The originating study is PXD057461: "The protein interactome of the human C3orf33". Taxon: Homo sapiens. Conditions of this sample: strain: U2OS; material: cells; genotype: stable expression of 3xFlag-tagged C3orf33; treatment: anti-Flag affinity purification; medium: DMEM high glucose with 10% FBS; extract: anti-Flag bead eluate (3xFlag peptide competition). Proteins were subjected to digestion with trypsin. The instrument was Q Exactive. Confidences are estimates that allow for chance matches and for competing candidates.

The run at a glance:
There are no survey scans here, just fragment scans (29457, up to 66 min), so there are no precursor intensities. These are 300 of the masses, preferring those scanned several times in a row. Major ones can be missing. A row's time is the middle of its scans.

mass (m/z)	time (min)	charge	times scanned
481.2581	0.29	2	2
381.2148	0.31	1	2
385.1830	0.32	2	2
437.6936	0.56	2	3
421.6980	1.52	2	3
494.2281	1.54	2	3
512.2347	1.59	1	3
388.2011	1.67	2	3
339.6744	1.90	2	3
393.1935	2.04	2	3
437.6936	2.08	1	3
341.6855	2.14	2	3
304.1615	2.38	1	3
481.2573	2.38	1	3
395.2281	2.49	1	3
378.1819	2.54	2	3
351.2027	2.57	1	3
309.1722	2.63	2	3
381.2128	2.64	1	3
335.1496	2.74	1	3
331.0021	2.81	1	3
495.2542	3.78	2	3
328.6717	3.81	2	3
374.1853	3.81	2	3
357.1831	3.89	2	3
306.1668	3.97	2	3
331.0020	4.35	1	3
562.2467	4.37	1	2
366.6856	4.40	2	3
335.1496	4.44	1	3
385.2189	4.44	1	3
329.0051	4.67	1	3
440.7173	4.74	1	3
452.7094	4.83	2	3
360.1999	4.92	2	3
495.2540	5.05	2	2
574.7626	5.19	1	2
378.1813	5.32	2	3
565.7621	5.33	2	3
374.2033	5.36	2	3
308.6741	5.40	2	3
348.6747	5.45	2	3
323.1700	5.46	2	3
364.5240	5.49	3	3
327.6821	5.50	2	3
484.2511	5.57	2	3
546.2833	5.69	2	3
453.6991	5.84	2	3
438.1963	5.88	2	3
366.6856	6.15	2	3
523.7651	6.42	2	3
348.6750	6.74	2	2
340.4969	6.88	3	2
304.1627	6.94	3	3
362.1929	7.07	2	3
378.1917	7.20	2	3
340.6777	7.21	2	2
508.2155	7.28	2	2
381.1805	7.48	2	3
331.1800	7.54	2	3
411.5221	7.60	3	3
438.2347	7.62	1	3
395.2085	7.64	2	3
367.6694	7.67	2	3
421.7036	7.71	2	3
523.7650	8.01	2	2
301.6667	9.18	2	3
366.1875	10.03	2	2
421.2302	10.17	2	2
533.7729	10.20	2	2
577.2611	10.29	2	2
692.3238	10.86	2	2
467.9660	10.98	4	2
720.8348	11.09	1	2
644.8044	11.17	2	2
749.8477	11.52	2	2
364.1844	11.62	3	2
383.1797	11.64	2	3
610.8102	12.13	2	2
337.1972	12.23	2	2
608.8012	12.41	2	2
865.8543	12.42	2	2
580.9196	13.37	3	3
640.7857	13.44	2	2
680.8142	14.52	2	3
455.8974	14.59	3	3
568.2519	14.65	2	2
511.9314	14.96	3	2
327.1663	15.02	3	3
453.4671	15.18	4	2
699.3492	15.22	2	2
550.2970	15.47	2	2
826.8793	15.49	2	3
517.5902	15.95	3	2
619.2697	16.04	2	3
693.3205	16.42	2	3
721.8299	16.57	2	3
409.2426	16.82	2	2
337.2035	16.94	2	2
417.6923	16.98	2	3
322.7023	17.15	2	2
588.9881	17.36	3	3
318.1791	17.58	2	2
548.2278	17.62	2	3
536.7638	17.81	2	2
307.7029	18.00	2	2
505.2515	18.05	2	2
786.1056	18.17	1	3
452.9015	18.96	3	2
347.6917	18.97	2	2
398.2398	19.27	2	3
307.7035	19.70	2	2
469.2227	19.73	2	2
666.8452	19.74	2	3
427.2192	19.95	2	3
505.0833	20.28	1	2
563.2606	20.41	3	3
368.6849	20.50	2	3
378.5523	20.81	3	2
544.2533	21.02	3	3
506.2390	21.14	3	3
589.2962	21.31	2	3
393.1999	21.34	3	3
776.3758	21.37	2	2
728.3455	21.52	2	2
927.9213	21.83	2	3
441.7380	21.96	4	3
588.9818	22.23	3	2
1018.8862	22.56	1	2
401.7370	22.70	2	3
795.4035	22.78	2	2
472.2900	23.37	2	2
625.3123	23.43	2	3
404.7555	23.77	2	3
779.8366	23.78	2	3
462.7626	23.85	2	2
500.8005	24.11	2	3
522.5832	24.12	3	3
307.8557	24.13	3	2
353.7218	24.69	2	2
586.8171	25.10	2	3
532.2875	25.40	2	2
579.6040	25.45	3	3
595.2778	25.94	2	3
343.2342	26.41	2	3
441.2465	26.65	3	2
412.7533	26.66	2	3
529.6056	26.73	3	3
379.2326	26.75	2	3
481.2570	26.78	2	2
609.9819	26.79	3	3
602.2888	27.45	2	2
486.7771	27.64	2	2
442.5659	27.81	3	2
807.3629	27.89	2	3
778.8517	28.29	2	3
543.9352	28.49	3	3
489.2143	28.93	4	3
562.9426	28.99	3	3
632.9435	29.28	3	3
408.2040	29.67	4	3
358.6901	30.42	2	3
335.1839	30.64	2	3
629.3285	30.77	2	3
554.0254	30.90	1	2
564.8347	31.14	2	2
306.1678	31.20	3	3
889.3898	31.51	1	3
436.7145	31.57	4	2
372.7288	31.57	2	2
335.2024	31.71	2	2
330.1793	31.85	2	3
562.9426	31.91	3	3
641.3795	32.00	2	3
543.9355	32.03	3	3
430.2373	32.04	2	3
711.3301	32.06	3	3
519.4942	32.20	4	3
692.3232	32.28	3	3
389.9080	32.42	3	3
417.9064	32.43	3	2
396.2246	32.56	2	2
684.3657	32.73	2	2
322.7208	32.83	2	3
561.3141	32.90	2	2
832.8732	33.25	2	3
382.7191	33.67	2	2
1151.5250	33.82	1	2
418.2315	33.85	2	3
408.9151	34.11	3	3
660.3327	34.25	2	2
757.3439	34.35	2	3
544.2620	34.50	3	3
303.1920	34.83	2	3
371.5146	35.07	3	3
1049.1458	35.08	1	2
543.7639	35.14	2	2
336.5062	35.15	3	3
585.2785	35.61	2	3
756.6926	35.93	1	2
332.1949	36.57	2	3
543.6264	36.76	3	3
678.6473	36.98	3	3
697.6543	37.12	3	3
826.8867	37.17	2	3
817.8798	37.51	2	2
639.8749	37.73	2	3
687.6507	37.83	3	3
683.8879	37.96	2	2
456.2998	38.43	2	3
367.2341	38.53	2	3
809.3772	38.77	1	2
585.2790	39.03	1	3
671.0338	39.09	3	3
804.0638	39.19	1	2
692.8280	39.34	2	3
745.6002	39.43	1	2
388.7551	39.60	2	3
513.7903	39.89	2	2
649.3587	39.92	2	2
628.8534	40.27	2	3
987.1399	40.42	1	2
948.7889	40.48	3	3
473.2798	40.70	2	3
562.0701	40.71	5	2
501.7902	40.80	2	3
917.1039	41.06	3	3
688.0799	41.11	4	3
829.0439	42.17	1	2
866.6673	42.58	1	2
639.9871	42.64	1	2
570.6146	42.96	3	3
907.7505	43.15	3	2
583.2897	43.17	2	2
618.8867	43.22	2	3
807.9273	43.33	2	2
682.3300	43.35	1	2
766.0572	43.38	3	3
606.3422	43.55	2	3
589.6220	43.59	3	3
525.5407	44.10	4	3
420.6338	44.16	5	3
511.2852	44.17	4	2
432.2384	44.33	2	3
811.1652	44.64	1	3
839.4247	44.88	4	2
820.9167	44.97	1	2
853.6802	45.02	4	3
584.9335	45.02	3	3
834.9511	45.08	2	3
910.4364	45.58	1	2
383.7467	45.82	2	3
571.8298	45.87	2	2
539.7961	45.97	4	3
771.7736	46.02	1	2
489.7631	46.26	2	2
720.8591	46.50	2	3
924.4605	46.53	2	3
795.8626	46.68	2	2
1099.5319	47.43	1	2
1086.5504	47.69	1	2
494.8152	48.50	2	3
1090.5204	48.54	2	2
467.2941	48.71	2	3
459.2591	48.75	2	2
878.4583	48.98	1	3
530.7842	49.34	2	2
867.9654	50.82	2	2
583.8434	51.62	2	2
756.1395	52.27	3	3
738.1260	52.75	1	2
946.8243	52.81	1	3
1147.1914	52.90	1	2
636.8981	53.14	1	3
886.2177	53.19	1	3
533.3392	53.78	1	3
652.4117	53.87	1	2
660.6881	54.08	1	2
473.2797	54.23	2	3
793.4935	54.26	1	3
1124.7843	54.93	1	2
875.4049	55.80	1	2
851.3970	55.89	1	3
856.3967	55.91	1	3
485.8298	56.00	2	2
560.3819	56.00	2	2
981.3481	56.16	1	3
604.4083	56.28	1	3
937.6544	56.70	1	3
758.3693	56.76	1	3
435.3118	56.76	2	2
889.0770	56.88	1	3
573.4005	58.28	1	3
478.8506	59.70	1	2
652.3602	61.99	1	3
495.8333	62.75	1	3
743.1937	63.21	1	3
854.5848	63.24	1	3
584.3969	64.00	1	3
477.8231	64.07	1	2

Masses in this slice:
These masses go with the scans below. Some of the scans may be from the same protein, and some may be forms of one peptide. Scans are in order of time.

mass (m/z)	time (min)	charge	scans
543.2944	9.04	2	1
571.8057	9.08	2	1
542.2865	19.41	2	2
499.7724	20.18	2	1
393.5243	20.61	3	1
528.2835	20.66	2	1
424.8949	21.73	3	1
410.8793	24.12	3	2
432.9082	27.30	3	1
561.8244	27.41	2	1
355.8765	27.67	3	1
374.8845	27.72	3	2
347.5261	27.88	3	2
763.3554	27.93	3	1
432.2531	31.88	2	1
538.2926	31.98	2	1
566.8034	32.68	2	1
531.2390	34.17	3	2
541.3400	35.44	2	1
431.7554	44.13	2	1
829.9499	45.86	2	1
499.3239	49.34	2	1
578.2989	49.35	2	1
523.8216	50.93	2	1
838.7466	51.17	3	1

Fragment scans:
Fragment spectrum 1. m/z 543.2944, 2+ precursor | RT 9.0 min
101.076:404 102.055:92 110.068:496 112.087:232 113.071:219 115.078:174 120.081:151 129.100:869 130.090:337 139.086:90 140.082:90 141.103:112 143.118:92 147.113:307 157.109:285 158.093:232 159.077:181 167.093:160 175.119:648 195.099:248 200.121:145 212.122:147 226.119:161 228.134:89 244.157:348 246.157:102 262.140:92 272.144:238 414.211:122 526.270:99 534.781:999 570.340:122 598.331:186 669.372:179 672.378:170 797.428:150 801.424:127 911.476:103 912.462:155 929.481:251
ID: RQEAIAQNR [high, 99%]
Protein: Pre-mRNA-processing-splicing factor 8 (PRPF8, Q6P2Q9)
Fragment assignments:
534.781  precursor-NH3 2+
175.119  y1
157.109  y1-H2O
929.481  y8
112.087  imm. R-NH3
158.093  y1-NH3
598.331  b5
669.372  b6
672.378  y6
912.462  y8-NH3
797.428  b7
801.424  y7
414.211  b3
570.340  a5
911.476  b8
102.055  imm. E

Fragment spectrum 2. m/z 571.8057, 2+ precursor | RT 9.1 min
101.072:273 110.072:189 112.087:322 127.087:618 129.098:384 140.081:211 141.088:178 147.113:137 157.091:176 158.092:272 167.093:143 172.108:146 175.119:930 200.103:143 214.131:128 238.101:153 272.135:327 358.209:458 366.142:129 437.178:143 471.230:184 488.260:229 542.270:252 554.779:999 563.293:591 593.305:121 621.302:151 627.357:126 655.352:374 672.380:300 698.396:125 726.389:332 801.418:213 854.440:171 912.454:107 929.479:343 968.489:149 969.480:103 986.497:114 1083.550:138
Compared with scan 1, this peptide measures about 57.02 Da heavier. The peaks in common include that scan's y1, y6, y7 and y8. Moved by the same mass: that scan's b3 to 471.230, b5 to 655.352, b6 to 726.389, b7 to 854.440, b8 to 968.489.
ID: [+57.0215]-RQEAIAQNR [medium, 80%]; or something else [very low, 20%]
Protein: Pre-mRNA-processing-splicing factor 8 (PRPF8, Q6P2Q9), if the peptide is right
Fragment assignments:
175.119  y1
563.293  precursor-NH3 2+
655.352  b5
929.479  y8
726.389  b6
272.135  y2-NH3
112.087  imm. R-NH3
672.380  y6
101.072  imm. Q
158.092  y1-NH3
542.270  b4
488.260  y4
801.418  y7
471.230  b3
854.440  b7
968.489  b8
172.108  AQ-CO internal
200.103  AQ internal
214.131  b1
627.357  a5
698.396  a6
912.454  y8-NH3

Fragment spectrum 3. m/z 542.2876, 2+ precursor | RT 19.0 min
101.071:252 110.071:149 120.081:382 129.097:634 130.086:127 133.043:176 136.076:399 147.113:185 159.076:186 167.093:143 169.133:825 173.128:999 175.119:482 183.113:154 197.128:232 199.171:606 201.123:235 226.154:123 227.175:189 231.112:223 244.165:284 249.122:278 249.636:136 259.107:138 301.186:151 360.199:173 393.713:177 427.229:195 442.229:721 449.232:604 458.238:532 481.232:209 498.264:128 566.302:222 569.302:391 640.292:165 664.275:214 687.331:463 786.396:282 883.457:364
ID: SLPVE[+57.0215]EQPK [very low, 35%]; or SLPVEE[+57.0215]QPK [very low, 35%]; or something else [very low, 30%]
Protein: Pre-mRNA-processing-splicing factor 8 (PRPF8, Q6P2Q9), if the peptide is right
Fragment assignments for the first candidate:
173.128  a2
442.229  y7 2+
687.331  y5
883.457  y7
244.165  y2
786.396  y6
101.071  imm. Q
201.123  b2
147.113  y1
640.292  PVE[+57.0215]EQ internal
183.113  b2-H2O
130.086  y1-NH3
226.154  y2-H2O

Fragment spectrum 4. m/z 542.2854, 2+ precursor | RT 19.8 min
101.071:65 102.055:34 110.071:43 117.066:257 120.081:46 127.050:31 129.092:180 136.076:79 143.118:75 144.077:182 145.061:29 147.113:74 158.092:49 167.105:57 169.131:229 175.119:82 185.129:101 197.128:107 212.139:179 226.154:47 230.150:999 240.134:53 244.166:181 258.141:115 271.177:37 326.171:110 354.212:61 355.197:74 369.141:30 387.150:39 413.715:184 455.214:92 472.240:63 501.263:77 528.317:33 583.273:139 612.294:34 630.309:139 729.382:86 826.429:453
ID: [+57.0215]-SLPVEEQPK [fairly high, 85%]; or something else [very low, 15%]
Protein: Pre-mRNA-processing-splicing factor 8 (PRPF8, Q6P2Q9)
Fragment assignments:
230.150  a2
826.429  y7
117.066  a1
413.715  y7 2+
244.166  y2
583.273  PVEEQ internal
630.309  y5
258.141  b2
326.171  PVE internal
197.128  PV internal
455.214  PVEE internal
729.382  y6
501.263  y4
147.113  y1
355.197  b3
101.071  imm. Q
354.212  y3-H2O
240.134  b2-H2O
226.154  y2-H2O
387.150  EEQ internal
612.294  y5-H2O
102.055  imm. E
369.141  EEQ-H2O internal
145.061  b1

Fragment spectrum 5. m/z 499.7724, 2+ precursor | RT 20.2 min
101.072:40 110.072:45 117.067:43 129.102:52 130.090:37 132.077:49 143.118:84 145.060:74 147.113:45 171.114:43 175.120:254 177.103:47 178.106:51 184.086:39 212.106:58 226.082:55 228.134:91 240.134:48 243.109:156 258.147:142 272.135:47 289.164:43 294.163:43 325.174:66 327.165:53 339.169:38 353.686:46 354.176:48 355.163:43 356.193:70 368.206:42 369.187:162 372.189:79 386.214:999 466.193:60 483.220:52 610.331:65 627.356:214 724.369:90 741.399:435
ID: SGLNQIPNR [high, 99%]
Protein: Pre-mRNA-processing-splicing factor 8 (PRPF8, Q6P2Q9)
Fragment assignments:
386.214  y3
741.399  y6
175.120  y1
627.356  y5
369.187  y3-NH3
243.109  NQ internal
258.147  b3
228.134  LN internal
724.369  y6-NH3
143.118  GL-CO internal
372.189  b4
145.060  b2
356.193  LNQ internal
610.331  y5-NH3
483.220  b5-NH3
354.176  b4-H2O
240.134  b3-H2O
272.135  y2-NH3
355.163  b4-NH3
289.164  y2
171.114  GL internal
117.067  a2
368.206  y3-H2O
101.072  imm. Q

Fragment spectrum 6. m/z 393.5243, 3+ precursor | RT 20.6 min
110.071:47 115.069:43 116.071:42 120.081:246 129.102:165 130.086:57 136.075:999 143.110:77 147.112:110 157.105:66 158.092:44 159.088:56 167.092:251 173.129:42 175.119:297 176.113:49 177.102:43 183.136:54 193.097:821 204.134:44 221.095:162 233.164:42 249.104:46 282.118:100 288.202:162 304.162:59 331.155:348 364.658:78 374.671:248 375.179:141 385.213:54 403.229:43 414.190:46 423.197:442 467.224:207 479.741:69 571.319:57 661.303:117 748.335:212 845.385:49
ID: GYLPSH[+57.0215]YER [fairly high, 90%]
Protein: Pre-mRNA-processing-splicing factor 8 (PRPF8, Q6P2Q9)
Fragment assignments:
136.075  imm. Y
193.097  a2
423.197  y6 2+
331.155  y4 2+
175.119  y1
374.671  y5 2+
748.335  y5
467.224  y3
661.303  y4
282.118  SH[+57.0215] internal
479.741  y7 2+
304.162  y2
845.385  y6
110.071  imm. H
414.190  y6-H2O 2+
158.092  y1-NH3

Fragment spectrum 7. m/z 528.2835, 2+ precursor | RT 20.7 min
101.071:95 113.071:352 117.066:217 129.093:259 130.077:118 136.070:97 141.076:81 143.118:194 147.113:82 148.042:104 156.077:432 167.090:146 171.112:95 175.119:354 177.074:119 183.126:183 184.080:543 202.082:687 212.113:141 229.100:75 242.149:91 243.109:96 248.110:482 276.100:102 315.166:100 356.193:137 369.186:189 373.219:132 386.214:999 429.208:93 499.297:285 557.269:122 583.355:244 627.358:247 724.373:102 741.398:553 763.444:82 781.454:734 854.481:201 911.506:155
Compared with scan 5, this peptide measures about 57.02 Da heavier. The peaks in common include that scan's y1, y3, y5 and y6. Moved by the same mass: scan 5's b2 to 202.082, b3 to 315.166, b4 to 429.208.
ID: [+57.0215]-SGLNQIPNR [fairly high, 85%]; or something else [very low, 15%]
Protein: Pre-mRNA-processing-splicing factor 8 (PRPF8, Q6P2Q9)
Fragment assignments:
386.214  y3
202.082  b2
741.398  y6
175.119  y1
499.297  y4
627.358  y5
117.066  a1
854.481  y7
143.118  GL-CO internal
369.186  y3-NH3
911.506  y8
356.193  LNQ internal
557.269  b5
724.373  y6-NH3
315.166  b3
243.109  NQ internal
171.112  GL internal
101.071  imm. Q
429.208  b4
242.149  QI internal

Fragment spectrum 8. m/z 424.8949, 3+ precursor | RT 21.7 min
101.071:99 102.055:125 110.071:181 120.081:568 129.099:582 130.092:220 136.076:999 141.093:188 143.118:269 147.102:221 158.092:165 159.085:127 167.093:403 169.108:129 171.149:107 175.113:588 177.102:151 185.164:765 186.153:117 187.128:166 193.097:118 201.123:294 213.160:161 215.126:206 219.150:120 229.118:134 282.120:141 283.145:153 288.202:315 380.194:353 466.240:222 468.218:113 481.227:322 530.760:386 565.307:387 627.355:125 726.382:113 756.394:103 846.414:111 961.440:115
ID: LVVDSH[+57.0215]VQYR [fairly high, 90%]
Protein: Pre-mRNA-processing-splicing factor 8 (PRPF8, Q6P2Q9)
Fragment assignments:
136.076  imm. Y
185.164  a2
565.307  y4
530.760  y8 2+
380.194  y5 2+
481.227  y7 2+
466.240  y3
110.071  imm. H
158.092  y1-NH3
213.160  b2
282.120  SH[+57.0215] internal
961.440  y7
846.414  y6
101.071  imm. Q

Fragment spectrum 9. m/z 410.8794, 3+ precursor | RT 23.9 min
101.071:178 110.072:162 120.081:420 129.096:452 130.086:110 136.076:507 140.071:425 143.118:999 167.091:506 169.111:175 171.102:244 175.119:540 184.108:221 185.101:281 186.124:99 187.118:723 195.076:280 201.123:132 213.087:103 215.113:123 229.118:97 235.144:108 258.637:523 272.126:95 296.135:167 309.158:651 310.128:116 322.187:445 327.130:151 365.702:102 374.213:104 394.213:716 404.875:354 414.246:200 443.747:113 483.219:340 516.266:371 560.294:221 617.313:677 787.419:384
ID: QTDVGITH[+57.0215]FR [fairly high, 90%]
Protein: Pre-mRNA-processing-splicing factor 8 (PRPF8, Q6P2Q9)
Fragment assignments:
394.213  y6 2+
617.313  y4
309.158  y4 2+
175.119  y1
258.637  y3 2+
322.187  y2
120.081  imm. F
787.419  y6
516.266  y3
404.875  precursor-H2O 3+
483.219  b5-H2O
101.071  a1
296.135  TH[+57.0215] internal
110.072  imm. H
327.130  b3-H2O
443.747  y7 2+
213.087  b2-NH3
365.702  y5 2+

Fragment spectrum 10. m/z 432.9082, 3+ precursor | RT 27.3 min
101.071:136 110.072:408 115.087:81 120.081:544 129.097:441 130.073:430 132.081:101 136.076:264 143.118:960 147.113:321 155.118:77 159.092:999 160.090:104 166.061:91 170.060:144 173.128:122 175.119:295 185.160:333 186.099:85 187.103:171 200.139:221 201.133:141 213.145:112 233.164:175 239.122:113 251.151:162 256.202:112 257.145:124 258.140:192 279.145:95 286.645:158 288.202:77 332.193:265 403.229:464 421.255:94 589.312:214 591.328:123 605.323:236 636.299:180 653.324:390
ID: IIH[+57.0215]TSVWAGQK [very low, 35%]; or [+57.0215]-IIHTSVWAGQK [very low, 20%]; or something else [low, 45%]
Protein: Pre-mRNA-processing-splicing factor 8 (PRPF8, Q6P2Q9), if the peptide is right
Fragment assignments for the first candidate:
159.092  imm. W
403.229  y4
110.072  imm. H
147.113  y1
332.193  y3
589.312  y5
286.645  y5-NH3 2+
101.071  imm. Q
591.328  b5-H2O
421.255  b3

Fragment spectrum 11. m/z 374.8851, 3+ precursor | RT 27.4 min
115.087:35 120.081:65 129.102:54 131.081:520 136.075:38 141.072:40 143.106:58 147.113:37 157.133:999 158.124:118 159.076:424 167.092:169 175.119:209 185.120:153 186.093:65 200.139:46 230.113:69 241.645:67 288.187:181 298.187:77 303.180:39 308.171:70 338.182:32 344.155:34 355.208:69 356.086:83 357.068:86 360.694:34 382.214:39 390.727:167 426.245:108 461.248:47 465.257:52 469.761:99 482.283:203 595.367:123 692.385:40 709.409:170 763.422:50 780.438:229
ID: AISAANLH[+57.0215]LR [medium, 75%]; or something else [very low, 25%]
Protein: Pre-mRNA-processing-splicing factor 8 (PRPF8, Q6P2Q9), if the peptide is right
Fragment assignments:
157.133  a2
131.081  SA-CO internal
159.076  SA internal
780.438  y6
175.119  y1
482.283  y3
709.409  y5
390.727  y6 2+
595.367  y4
426.245  y7 2+
469.761  y8 2+
298.187  y4 2+
308.171  LH[+57.0215] internal
355.208  y5 2+
230.113  SAA internal
241.645  y3 2+
465.257  y3-NH3
763.422  y6-NH3
461.248  y8-NH3 2+
692.385  y5-NH3
382.214  y6-NH3 2+
344.155  SAAN internal

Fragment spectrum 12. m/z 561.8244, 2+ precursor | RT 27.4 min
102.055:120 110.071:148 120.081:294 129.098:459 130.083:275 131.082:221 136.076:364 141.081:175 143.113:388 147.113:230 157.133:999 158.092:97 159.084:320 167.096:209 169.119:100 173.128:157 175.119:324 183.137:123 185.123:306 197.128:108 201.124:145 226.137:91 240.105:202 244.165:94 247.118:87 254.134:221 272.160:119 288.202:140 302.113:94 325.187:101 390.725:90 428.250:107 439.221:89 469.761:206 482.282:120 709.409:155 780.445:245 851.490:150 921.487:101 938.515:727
ID: AISAANLH[+57.0215]LR [fairly high, 90%]
Protein: Pre-mRNA-processing-splicing factor 8 (PRPF8, Q6P2Q9)
Fragment assignments:
157.133  a2
938.515  y8
175.119  y1
780.445  y6
469.761  y8 2+
173.128  IS-CO internal
709.409  y5
851.490  y7
110.071  imm. H
201.124  IS internal
288.202  y2
482.282  y3
272.160  b3
921.487  y8-NH3
325.187  b4-H2O
158.092  y1-NH3
244.165  a3
390.725  y6 2+

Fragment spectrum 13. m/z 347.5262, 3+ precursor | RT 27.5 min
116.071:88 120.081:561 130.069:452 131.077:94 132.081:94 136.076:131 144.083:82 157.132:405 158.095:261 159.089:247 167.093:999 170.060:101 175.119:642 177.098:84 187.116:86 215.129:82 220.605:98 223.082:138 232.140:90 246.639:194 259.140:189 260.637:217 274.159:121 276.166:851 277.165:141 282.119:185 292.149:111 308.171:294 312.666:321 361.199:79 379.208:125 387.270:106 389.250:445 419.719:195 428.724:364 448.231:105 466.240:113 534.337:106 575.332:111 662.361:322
ID: AIH[+57.0215]SWLTR [fairly high, 90%]
Protein: Proteasome subunit beta type-4 (PSMB4, P28070)
Fragment assignments:
276.166  y2
175.119  y1
389.250  y3
157.132  a2
428.724  y6 2+
662.361  y5
308.171  IH[+57.0215] internal
158.095  y1-NH3
159.089  imm. W
419.719  y6-H2O 2+
259.140  y2-NH3
282.119  H[+57.0215]S internal
379.208  b3
466.240  b4
575.332  y4
448.231  b4-H2O
361.199  b3-H2O

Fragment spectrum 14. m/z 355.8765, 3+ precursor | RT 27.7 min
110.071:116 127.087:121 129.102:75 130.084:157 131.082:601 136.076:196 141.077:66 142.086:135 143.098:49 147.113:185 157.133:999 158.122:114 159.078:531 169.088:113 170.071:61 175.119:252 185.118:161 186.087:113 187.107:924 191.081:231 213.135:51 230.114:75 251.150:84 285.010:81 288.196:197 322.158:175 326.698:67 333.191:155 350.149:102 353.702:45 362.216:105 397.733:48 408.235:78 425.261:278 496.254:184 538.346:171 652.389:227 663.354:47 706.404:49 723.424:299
Against scan 12, the neutral mass is about 57.03 Da lighter. Recurring here: scan 12's y1. Shifted by that mass, divided by the ion's charge: that scan's y3 to 425.261, y5 to 652.389, y6 to 723.424, y6 2+ to 362.216.
ID: AISAANLHLR [high, 99%]
Protein: Pre-mRNA-processing-splicing factor 8 (PRPF8, Q6P2Q9)
Fragment assignments:
157.133  a2
723.424  y6
425.261  y3
175.119  y1
652.389  y5
538.346  y4
110.071  imm. H
362.216  y6 2+
408.235  y3-NH3
230.114  SAA internal
326.698  y5 2+
213.135  y3 2+
706.404  y6-NH3
397.733  y7 2+
353.702  y6-NH3 2+

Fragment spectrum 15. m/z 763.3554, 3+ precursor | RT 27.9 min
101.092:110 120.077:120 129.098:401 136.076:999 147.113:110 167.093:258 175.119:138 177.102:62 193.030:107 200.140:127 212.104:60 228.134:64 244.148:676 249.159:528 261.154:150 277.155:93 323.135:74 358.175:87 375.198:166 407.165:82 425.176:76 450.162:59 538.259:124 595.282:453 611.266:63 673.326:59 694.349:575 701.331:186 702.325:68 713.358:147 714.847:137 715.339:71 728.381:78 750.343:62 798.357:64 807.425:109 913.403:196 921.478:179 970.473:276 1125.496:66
ID: YLTEH[+57.0215]PDPNNENIVGYNNK [low, 50%]; or [+57.0215]-YLTEHPDPNNENIVGYNNK [very low, 15%]; or YLTE[+57.0215]HPDPNNENIVGYNNK [very low, 10%]; or something else [very low, 25%]
Protein: Pre-mRNA-processing-splicing factor 8 (PRPF8, Q6P2Q9), if the peptide is right
Fragment assignments for the first candidate:
136.076  imm. Y
694.349  y6
249.159  a2
595.282  y5
913.403  b7
701.331  b5
921.478  y8
375.198  y3
261.154  y2
200.140  NI-CO internal
538.259  y4
147.113  y1
807.425  y7
277.155  b2
358.175  y3-NH3
407.165  H[+57.0215]PD internal
425.176  TEH[+57.0215] internal
228.134  NI internal
611.266  b10-NH3 2+
212.104  PN internal
673.326  a5

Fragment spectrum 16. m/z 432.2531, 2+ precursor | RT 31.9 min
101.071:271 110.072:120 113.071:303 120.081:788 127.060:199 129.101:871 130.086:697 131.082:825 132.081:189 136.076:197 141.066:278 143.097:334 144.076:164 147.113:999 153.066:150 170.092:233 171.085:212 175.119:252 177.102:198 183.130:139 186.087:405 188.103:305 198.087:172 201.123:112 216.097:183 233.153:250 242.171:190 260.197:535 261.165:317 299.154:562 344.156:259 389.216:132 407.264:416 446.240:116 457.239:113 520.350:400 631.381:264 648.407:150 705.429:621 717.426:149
ID: [+57.0215]-TGQLFLK [fairly high, 90%]
Protein: Pre-mRNA-processing-splicing factor 8 (PRPF8, Q6P2Q9)
Fragment assignments:
147.113  y1
129.101  y1-H2O
131.082  a1
120.081  imm. F
130.086  y1-NH3
705.429  y6
260.197  y2
407.264  y3
186.087  GQ internal
520.350  y4
188.103  a2
101.071  imm. Q
631.381  y5-NH3
344.156  b3
216.097  b2
198.087  b2-H2O
648.407  y5
389.216  QLF internal
446.240  GQLF internal
457.239  b4

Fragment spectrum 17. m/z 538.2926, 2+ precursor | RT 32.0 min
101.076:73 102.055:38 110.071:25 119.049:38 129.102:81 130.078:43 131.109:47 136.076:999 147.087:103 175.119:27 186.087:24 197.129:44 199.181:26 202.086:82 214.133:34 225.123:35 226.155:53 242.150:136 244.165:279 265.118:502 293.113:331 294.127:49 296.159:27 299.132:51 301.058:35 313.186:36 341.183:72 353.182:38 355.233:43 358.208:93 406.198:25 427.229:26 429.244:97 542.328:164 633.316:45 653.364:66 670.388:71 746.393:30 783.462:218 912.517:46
ID: YELQLANPK [high, 99%]
Protein: Pre-mRNA-processing-splicing factor 8 (PRPF8, Q6P2Q9)
Fragment assignments:
136.076  imm. Y
265.118  a2
293.113  b2
244.165  y2
542.328  y5
242.150  LQ internal
429.244  y4
358.208  y3
129.102  y1-H2O
341.183  y3-NH3
670.388  y6
653.364  y6-NH3
226.155  y2-H2O
912.517  y8
355.233  LQL internal
102.055  imm. E
313.186  QLA internal
427.229  QLAN internal
406.198  b3
186.087  AN internal

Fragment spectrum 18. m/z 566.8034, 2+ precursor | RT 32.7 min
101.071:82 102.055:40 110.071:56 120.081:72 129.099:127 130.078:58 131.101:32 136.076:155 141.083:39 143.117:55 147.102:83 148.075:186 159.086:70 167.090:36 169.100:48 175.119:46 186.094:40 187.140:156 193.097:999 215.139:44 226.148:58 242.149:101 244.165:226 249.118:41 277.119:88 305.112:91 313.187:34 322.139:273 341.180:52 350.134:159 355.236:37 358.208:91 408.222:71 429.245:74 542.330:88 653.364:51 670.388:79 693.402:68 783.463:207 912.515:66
Relative to scan 17, the neutral mass is about 57.02 Da heavier. Recurring here: scan 17's y2, y3, y4, y5, y6 and y8. Moved by the same mass: that scan's b2 to 350.134.
ID: [+57.0215]-YELQLANPK [fairly high, 85%]; or something else [very low, 15%]
Protein: Pre-mRNA-processing-splicing factor 8 (PRPF8, Q6P2Q9)
Fragment assignments:
193.097  a1
322.139  a2
244.165  y2
350.134  b2
136.076  imm. Y
242.149  LQ internal
358.208  y3
542.330  y5
101.071  imm. Q
670.388  y6
429.245  y4
912.515  y8
341.180  y3-NH3
653.364  y6-NH3
102.055  imm. E
355.236  LQL internal
313.187  QLA internal

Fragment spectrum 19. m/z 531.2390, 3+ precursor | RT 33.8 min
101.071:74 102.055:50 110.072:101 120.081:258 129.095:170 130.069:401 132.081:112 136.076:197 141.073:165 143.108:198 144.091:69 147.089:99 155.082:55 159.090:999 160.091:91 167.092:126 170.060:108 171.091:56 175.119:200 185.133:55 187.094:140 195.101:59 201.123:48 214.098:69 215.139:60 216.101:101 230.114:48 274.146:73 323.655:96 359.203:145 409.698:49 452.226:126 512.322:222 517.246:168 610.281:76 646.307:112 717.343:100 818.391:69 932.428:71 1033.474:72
ID: ADWWTNTAH[+57.0215]YNR [fairly high, 90%]
Protein: Pre-mRNA-processing-splicing factor 8 (PRPF8, Q6P2Q9)
Fragment assignments:
159.090  imm. W
175.119  y1
136.076  imm. Y
517.246  y8 2+
452.226  y3
646.307  y4
110.072  imm. H
717.343  y5
323.655  y4 2+
610.281  y9 2+
1033.474  y8
932.428  y7
818.391  y6
409.698  y6 2+

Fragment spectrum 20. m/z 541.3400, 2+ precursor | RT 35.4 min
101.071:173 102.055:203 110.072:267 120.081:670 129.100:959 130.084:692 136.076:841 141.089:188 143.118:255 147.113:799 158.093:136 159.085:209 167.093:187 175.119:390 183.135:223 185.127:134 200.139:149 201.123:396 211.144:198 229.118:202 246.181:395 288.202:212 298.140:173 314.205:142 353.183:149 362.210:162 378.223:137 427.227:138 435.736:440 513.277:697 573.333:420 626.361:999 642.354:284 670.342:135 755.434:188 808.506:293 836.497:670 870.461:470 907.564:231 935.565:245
ID: [+57.0215]-RALDIPLVK [low, 45%]; or RALD[+57.0215]IPLVK [very low, 15%]; or something else [low, 40%]
Protein: Pre-mRNA-processing-splicing factor 8 (PRPF8, Q6P2Q9), if the peptide is right
Fragment assignments for the first candidate:
626.361  b5
147.113  y1
513.277  b4
130.084  y1-NH3
836.497  b7
246.181  y2
808.506  a7
935.565  b8
907.564  a8
362.210  b6 2+

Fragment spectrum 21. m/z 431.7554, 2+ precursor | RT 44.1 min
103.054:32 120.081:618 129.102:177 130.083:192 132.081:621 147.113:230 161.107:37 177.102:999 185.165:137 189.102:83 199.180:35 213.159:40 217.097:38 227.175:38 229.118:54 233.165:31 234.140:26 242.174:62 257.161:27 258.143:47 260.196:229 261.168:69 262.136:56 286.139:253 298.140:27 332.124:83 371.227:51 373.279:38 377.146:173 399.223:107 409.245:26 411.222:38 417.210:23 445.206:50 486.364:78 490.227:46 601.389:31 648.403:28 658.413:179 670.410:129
ID: [+57.0215]-FGDLILK [medium, 75%]; or something else [very low, 25%]
Protein: Pre-mRNA-processing-splicing factor 8 (PRPF8, Q6P2Q9) (or a close relative), if the peptide is right
Fragment assignments:
177.102  a1
120.081  imm. F
286.139  GDL internal
147.113  y1
260.196  y2
658.413  y6
129.102  y1-H2O
377.146  b3
399.223  GDLI internal
486.364  y4
229.118  DL internal
490.227  b4
227.175  LI internal
373.279  y3
199.180  LI-CO internal
601.389  y5

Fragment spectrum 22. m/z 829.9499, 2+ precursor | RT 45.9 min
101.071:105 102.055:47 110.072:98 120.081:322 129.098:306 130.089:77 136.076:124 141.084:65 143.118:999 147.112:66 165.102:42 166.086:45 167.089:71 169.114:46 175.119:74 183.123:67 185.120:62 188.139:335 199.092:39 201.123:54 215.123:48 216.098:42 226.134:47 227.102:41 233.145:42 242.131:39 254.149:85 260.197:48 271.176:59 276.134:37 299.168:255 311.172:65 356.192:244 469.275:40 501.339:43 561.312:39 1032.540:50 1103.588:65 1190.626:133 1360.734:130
ID: [+57.0215]-LQGLSASDVTEQIIK [medium, 70%]; or something else [very low, 30%]
Protein: Methyl-CpG-binding domain protein 2 (MBD2, Q9UBB5), if the peptide is right
Fragment assignments:
143.118  a1
299.168  b2
356.192  b3
1190.626  y11
1360.734  y13
101.071  imm. Q
130.089  y1-NH3
147.112  y1
1103.588  y10
271.176  a2
201.123  LS internal
1032.540  y9
260.197  y2
102.055  imm. E
501.339  y4
469.275  b4

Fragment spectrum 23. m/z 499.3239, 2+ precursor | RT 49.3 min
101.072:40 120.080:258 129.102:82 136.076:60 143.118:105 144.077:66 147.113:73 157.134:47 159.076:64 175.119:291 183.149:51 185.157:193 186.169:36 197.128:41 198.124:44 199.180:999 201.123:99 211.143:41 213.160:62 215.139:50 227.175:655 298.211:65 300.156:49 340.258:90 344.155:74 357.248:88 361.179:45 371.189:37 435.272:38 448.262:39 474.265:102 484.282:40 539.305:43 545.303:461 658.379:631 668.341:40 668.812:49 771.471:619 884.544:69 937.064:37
ID: LLILALE[+57.0215]R [fairly high, 90%]
Protein: Pre-mRNA-processing-splicing factor 8 (PRPF8, Q6P2Q9)
Fragment assignments:
199.180  a2
227.175  b2
658.379  y5
771.471  y6
545.303  y4
175.119  y1
474.265  y3
340.258  b3
344.155  y2-NH3
884.544  y7
298.211  ILA internal
300.156  LE[+57.0215] internal
361.179  y2
371.189  ALE[+57.0215] internal

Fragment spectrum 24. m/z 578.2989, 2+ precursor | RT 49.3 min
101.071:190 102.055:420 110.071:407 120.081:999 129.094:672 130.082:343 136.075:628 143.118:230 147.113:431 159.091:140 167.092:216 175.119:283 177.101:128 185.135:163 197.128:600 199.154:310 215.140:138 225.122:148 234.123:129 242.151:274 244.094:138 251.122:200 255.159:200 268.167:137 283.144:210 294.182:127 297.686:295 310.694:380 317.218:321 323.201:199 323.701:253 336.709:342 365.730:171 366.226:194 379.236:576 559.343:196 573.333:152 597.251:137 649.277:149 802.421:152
ID: [-17.0265]-QLENELEGLK [high, 99%]
Protein: Serine/threonine-protein kinase MRCK alpha (CDC42BPA, Q5VT25)
Fragment assignments:
197.128  a2
147.113  y1
102.055  imm. E
317.218  y3
559.343  y5
101.071  imm. Q
802.421  y7
225.122  b2
597.251  b5

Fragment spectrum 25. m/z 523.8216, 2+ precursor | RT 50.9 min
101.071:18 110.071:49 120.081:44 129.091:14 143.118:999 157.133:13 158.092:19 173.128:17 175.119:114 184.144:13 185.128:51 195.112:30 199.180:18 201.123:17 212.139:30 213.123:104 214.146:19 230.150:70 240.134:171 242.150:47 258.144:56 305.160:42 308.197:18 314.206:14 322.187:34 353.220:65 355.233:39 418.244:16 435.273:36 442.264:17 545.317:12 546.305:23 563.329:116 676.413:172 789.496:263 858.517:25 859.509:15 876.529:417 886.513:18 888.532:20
ID: [+57.0215]-ISLIQIFR [fairly high, 85%]; or something else [very low, 15%]
Protein: Pre-mRNA-processing-splicing factor 8 (PRPF8, Q6P2Q9)
Fragment assignments:
143.118  a1
876.529  y7
789.496  y6
676.413  y5
240.134  b2-H2O
563.329  y4
175.119  y1
230.150  a2
353.220  b3-H2O
258.144  b2
242.150  IQ internal
120.081  imm. F
305.160  y2-NH3
355.233  LIQ internal
435.273  y3
322.187  y2
858.517  y7-H2O
546.305  y4-NH3
158.092  y1-NH3
101.071  imm. Q
201.123  SL internal
173.128  SL-CO internal
442.264  SLIQ internal
418.244  y3-NH3
859.509  y7-NH3
314.206  SLI internal
545.317  y4-H2O

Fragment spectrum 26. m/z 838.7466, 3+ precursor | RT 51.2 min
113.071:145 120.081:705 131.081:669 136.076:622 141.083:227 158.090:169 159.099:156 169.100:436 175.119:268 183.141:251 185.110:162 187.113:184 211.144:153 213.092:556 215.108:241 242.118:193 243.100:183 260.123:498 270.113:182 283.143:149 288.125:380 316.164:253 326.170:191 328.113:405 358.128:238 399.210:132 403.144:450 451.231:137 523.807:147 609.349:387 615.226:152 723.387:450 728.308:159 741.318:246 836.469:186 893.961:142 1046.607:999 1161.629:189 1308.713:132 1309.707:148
ID: [+57.0215]-TEDPDLPAFYFDPLINPISHR [medium, 70%]; or TE[+57.0215]DPDLPAFYFDPLINPISHR [very low, 5%]; or something else [very low, 25%]
Protein: Pre-mRNA-processing-splicing factor 8 (PRPF8, Q6P2Q9), if the peptide is right
Fragment assignments for the first candidate:
1046.607  y9
120.081  imm. F
131.081  a1
136.076  imm. Y
260.123  a2
403.144  b3
723.387  y6
328.113  DPD internal
609.349  y5
175.119  y1
316.164  PAF internal
741.318  PAFYFD internal
326.170  PDL internal
1161.629  y10
836.469  y7
158.090  y1-NH3
728.308  b6
211.144  LP internal
615.226  b5
1309.707  y11 13C
523.807  y9 2+
893.961  y15 2+
1308.713  y11
399.210  y3

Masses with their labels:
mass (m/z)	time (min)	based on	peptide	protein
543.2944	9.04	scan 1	RQEAIAQNR	PRPF8
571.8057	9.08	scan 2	[+57.0215]-RQEAIAQNR (uncertain)	PRPF8, if the peptide is right
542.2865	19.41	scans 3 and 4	[+57.0215]-SLPVEEQPK	PRPF8
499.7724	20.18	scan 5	SGLNQIPNR	PRPF8
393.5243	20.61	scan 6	GYLPSH[+57.0215]YER	PRPF8
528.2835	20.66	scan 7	[+57.0215]-SGLNQIPNR	PRPF8
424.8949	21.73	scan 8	LVVDSH[+57.0215]VQYR	PRPF8
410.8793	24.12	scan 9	QTDVGITH[+57.0215]FR	PRPF8
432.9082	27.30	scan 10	IIH[+57.0215]TSVWAGQK (only a guess)	PRPF8, if the peptide is right
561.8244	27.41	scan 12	AISAANLH[+57.0215]LR	PRPF8
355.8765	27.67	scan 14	AISAANLHLR	PRPF8
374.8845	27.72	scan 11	AISAANLH[+57.0215]LR (uncertain)	PRPF8, if the peptide is right
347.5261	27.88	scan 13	AIH[+57.0215]SWLTR	PSMB4
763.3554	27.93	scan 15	YLTEH[+57.0215]PDPNNENIVGYNNK (only a guess)	PRPF8, if the peptide is right
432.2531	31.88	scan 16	[+57.0215]-TGQLFLK	PRPF8
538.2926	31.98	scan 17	YELQLANPK	PRPF8
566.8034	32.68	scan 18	[+57.0215]-YELQLANPK	PRPF8
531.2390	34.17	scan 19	ADWWTNTAH[+57.0215]YNR	PRPF8
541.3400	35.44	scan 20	[+57.0215]-RALDIPLVK (only a guess)	PRPF8, if the peptide is right
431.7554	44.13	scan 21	[+57.0215]-FGDLILK (uncertain)	PRPF8 (or a close relative), if the peptide is right
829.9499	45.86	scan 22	[+57.0215]-LQGLSASDVTEQIIK (uncertain)	MBD2, if the peptide is right
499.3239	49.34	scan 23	LLILALE[+57.0215]R	PRPF8
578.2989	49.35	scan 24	[-17.0265]-QLENELEGLK	CDC42BPA
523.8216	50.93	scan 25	[+57.0215]-ISLIQIFR	PRPF8
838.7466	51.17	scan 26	[+57.0215]-TEDPDLPAFYFDPLINPISHR (uncertain)	PRPF8, if the peptide is right

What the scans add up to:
- Scans 1, 4, 5, 6, 7, 8, 9, 12, 14, 16, 17, 18, 19, 23 and 25: 12 peptides of Pre-mRNA-processing-splicing factor 8 (PRPF8, Q6P2Q9). These scans cover residues 556-565, 747-758, 838-845, 1345-1354, 1393-1401, 1524-1532, 1571-1578, 1814-1820, 1851-1859, 2077-2086, 2250-2258 and 2294-2302 of its 2335 residues. Scans 2, 3, 10, 11, 15, 20, 21 and 26 may belong here too.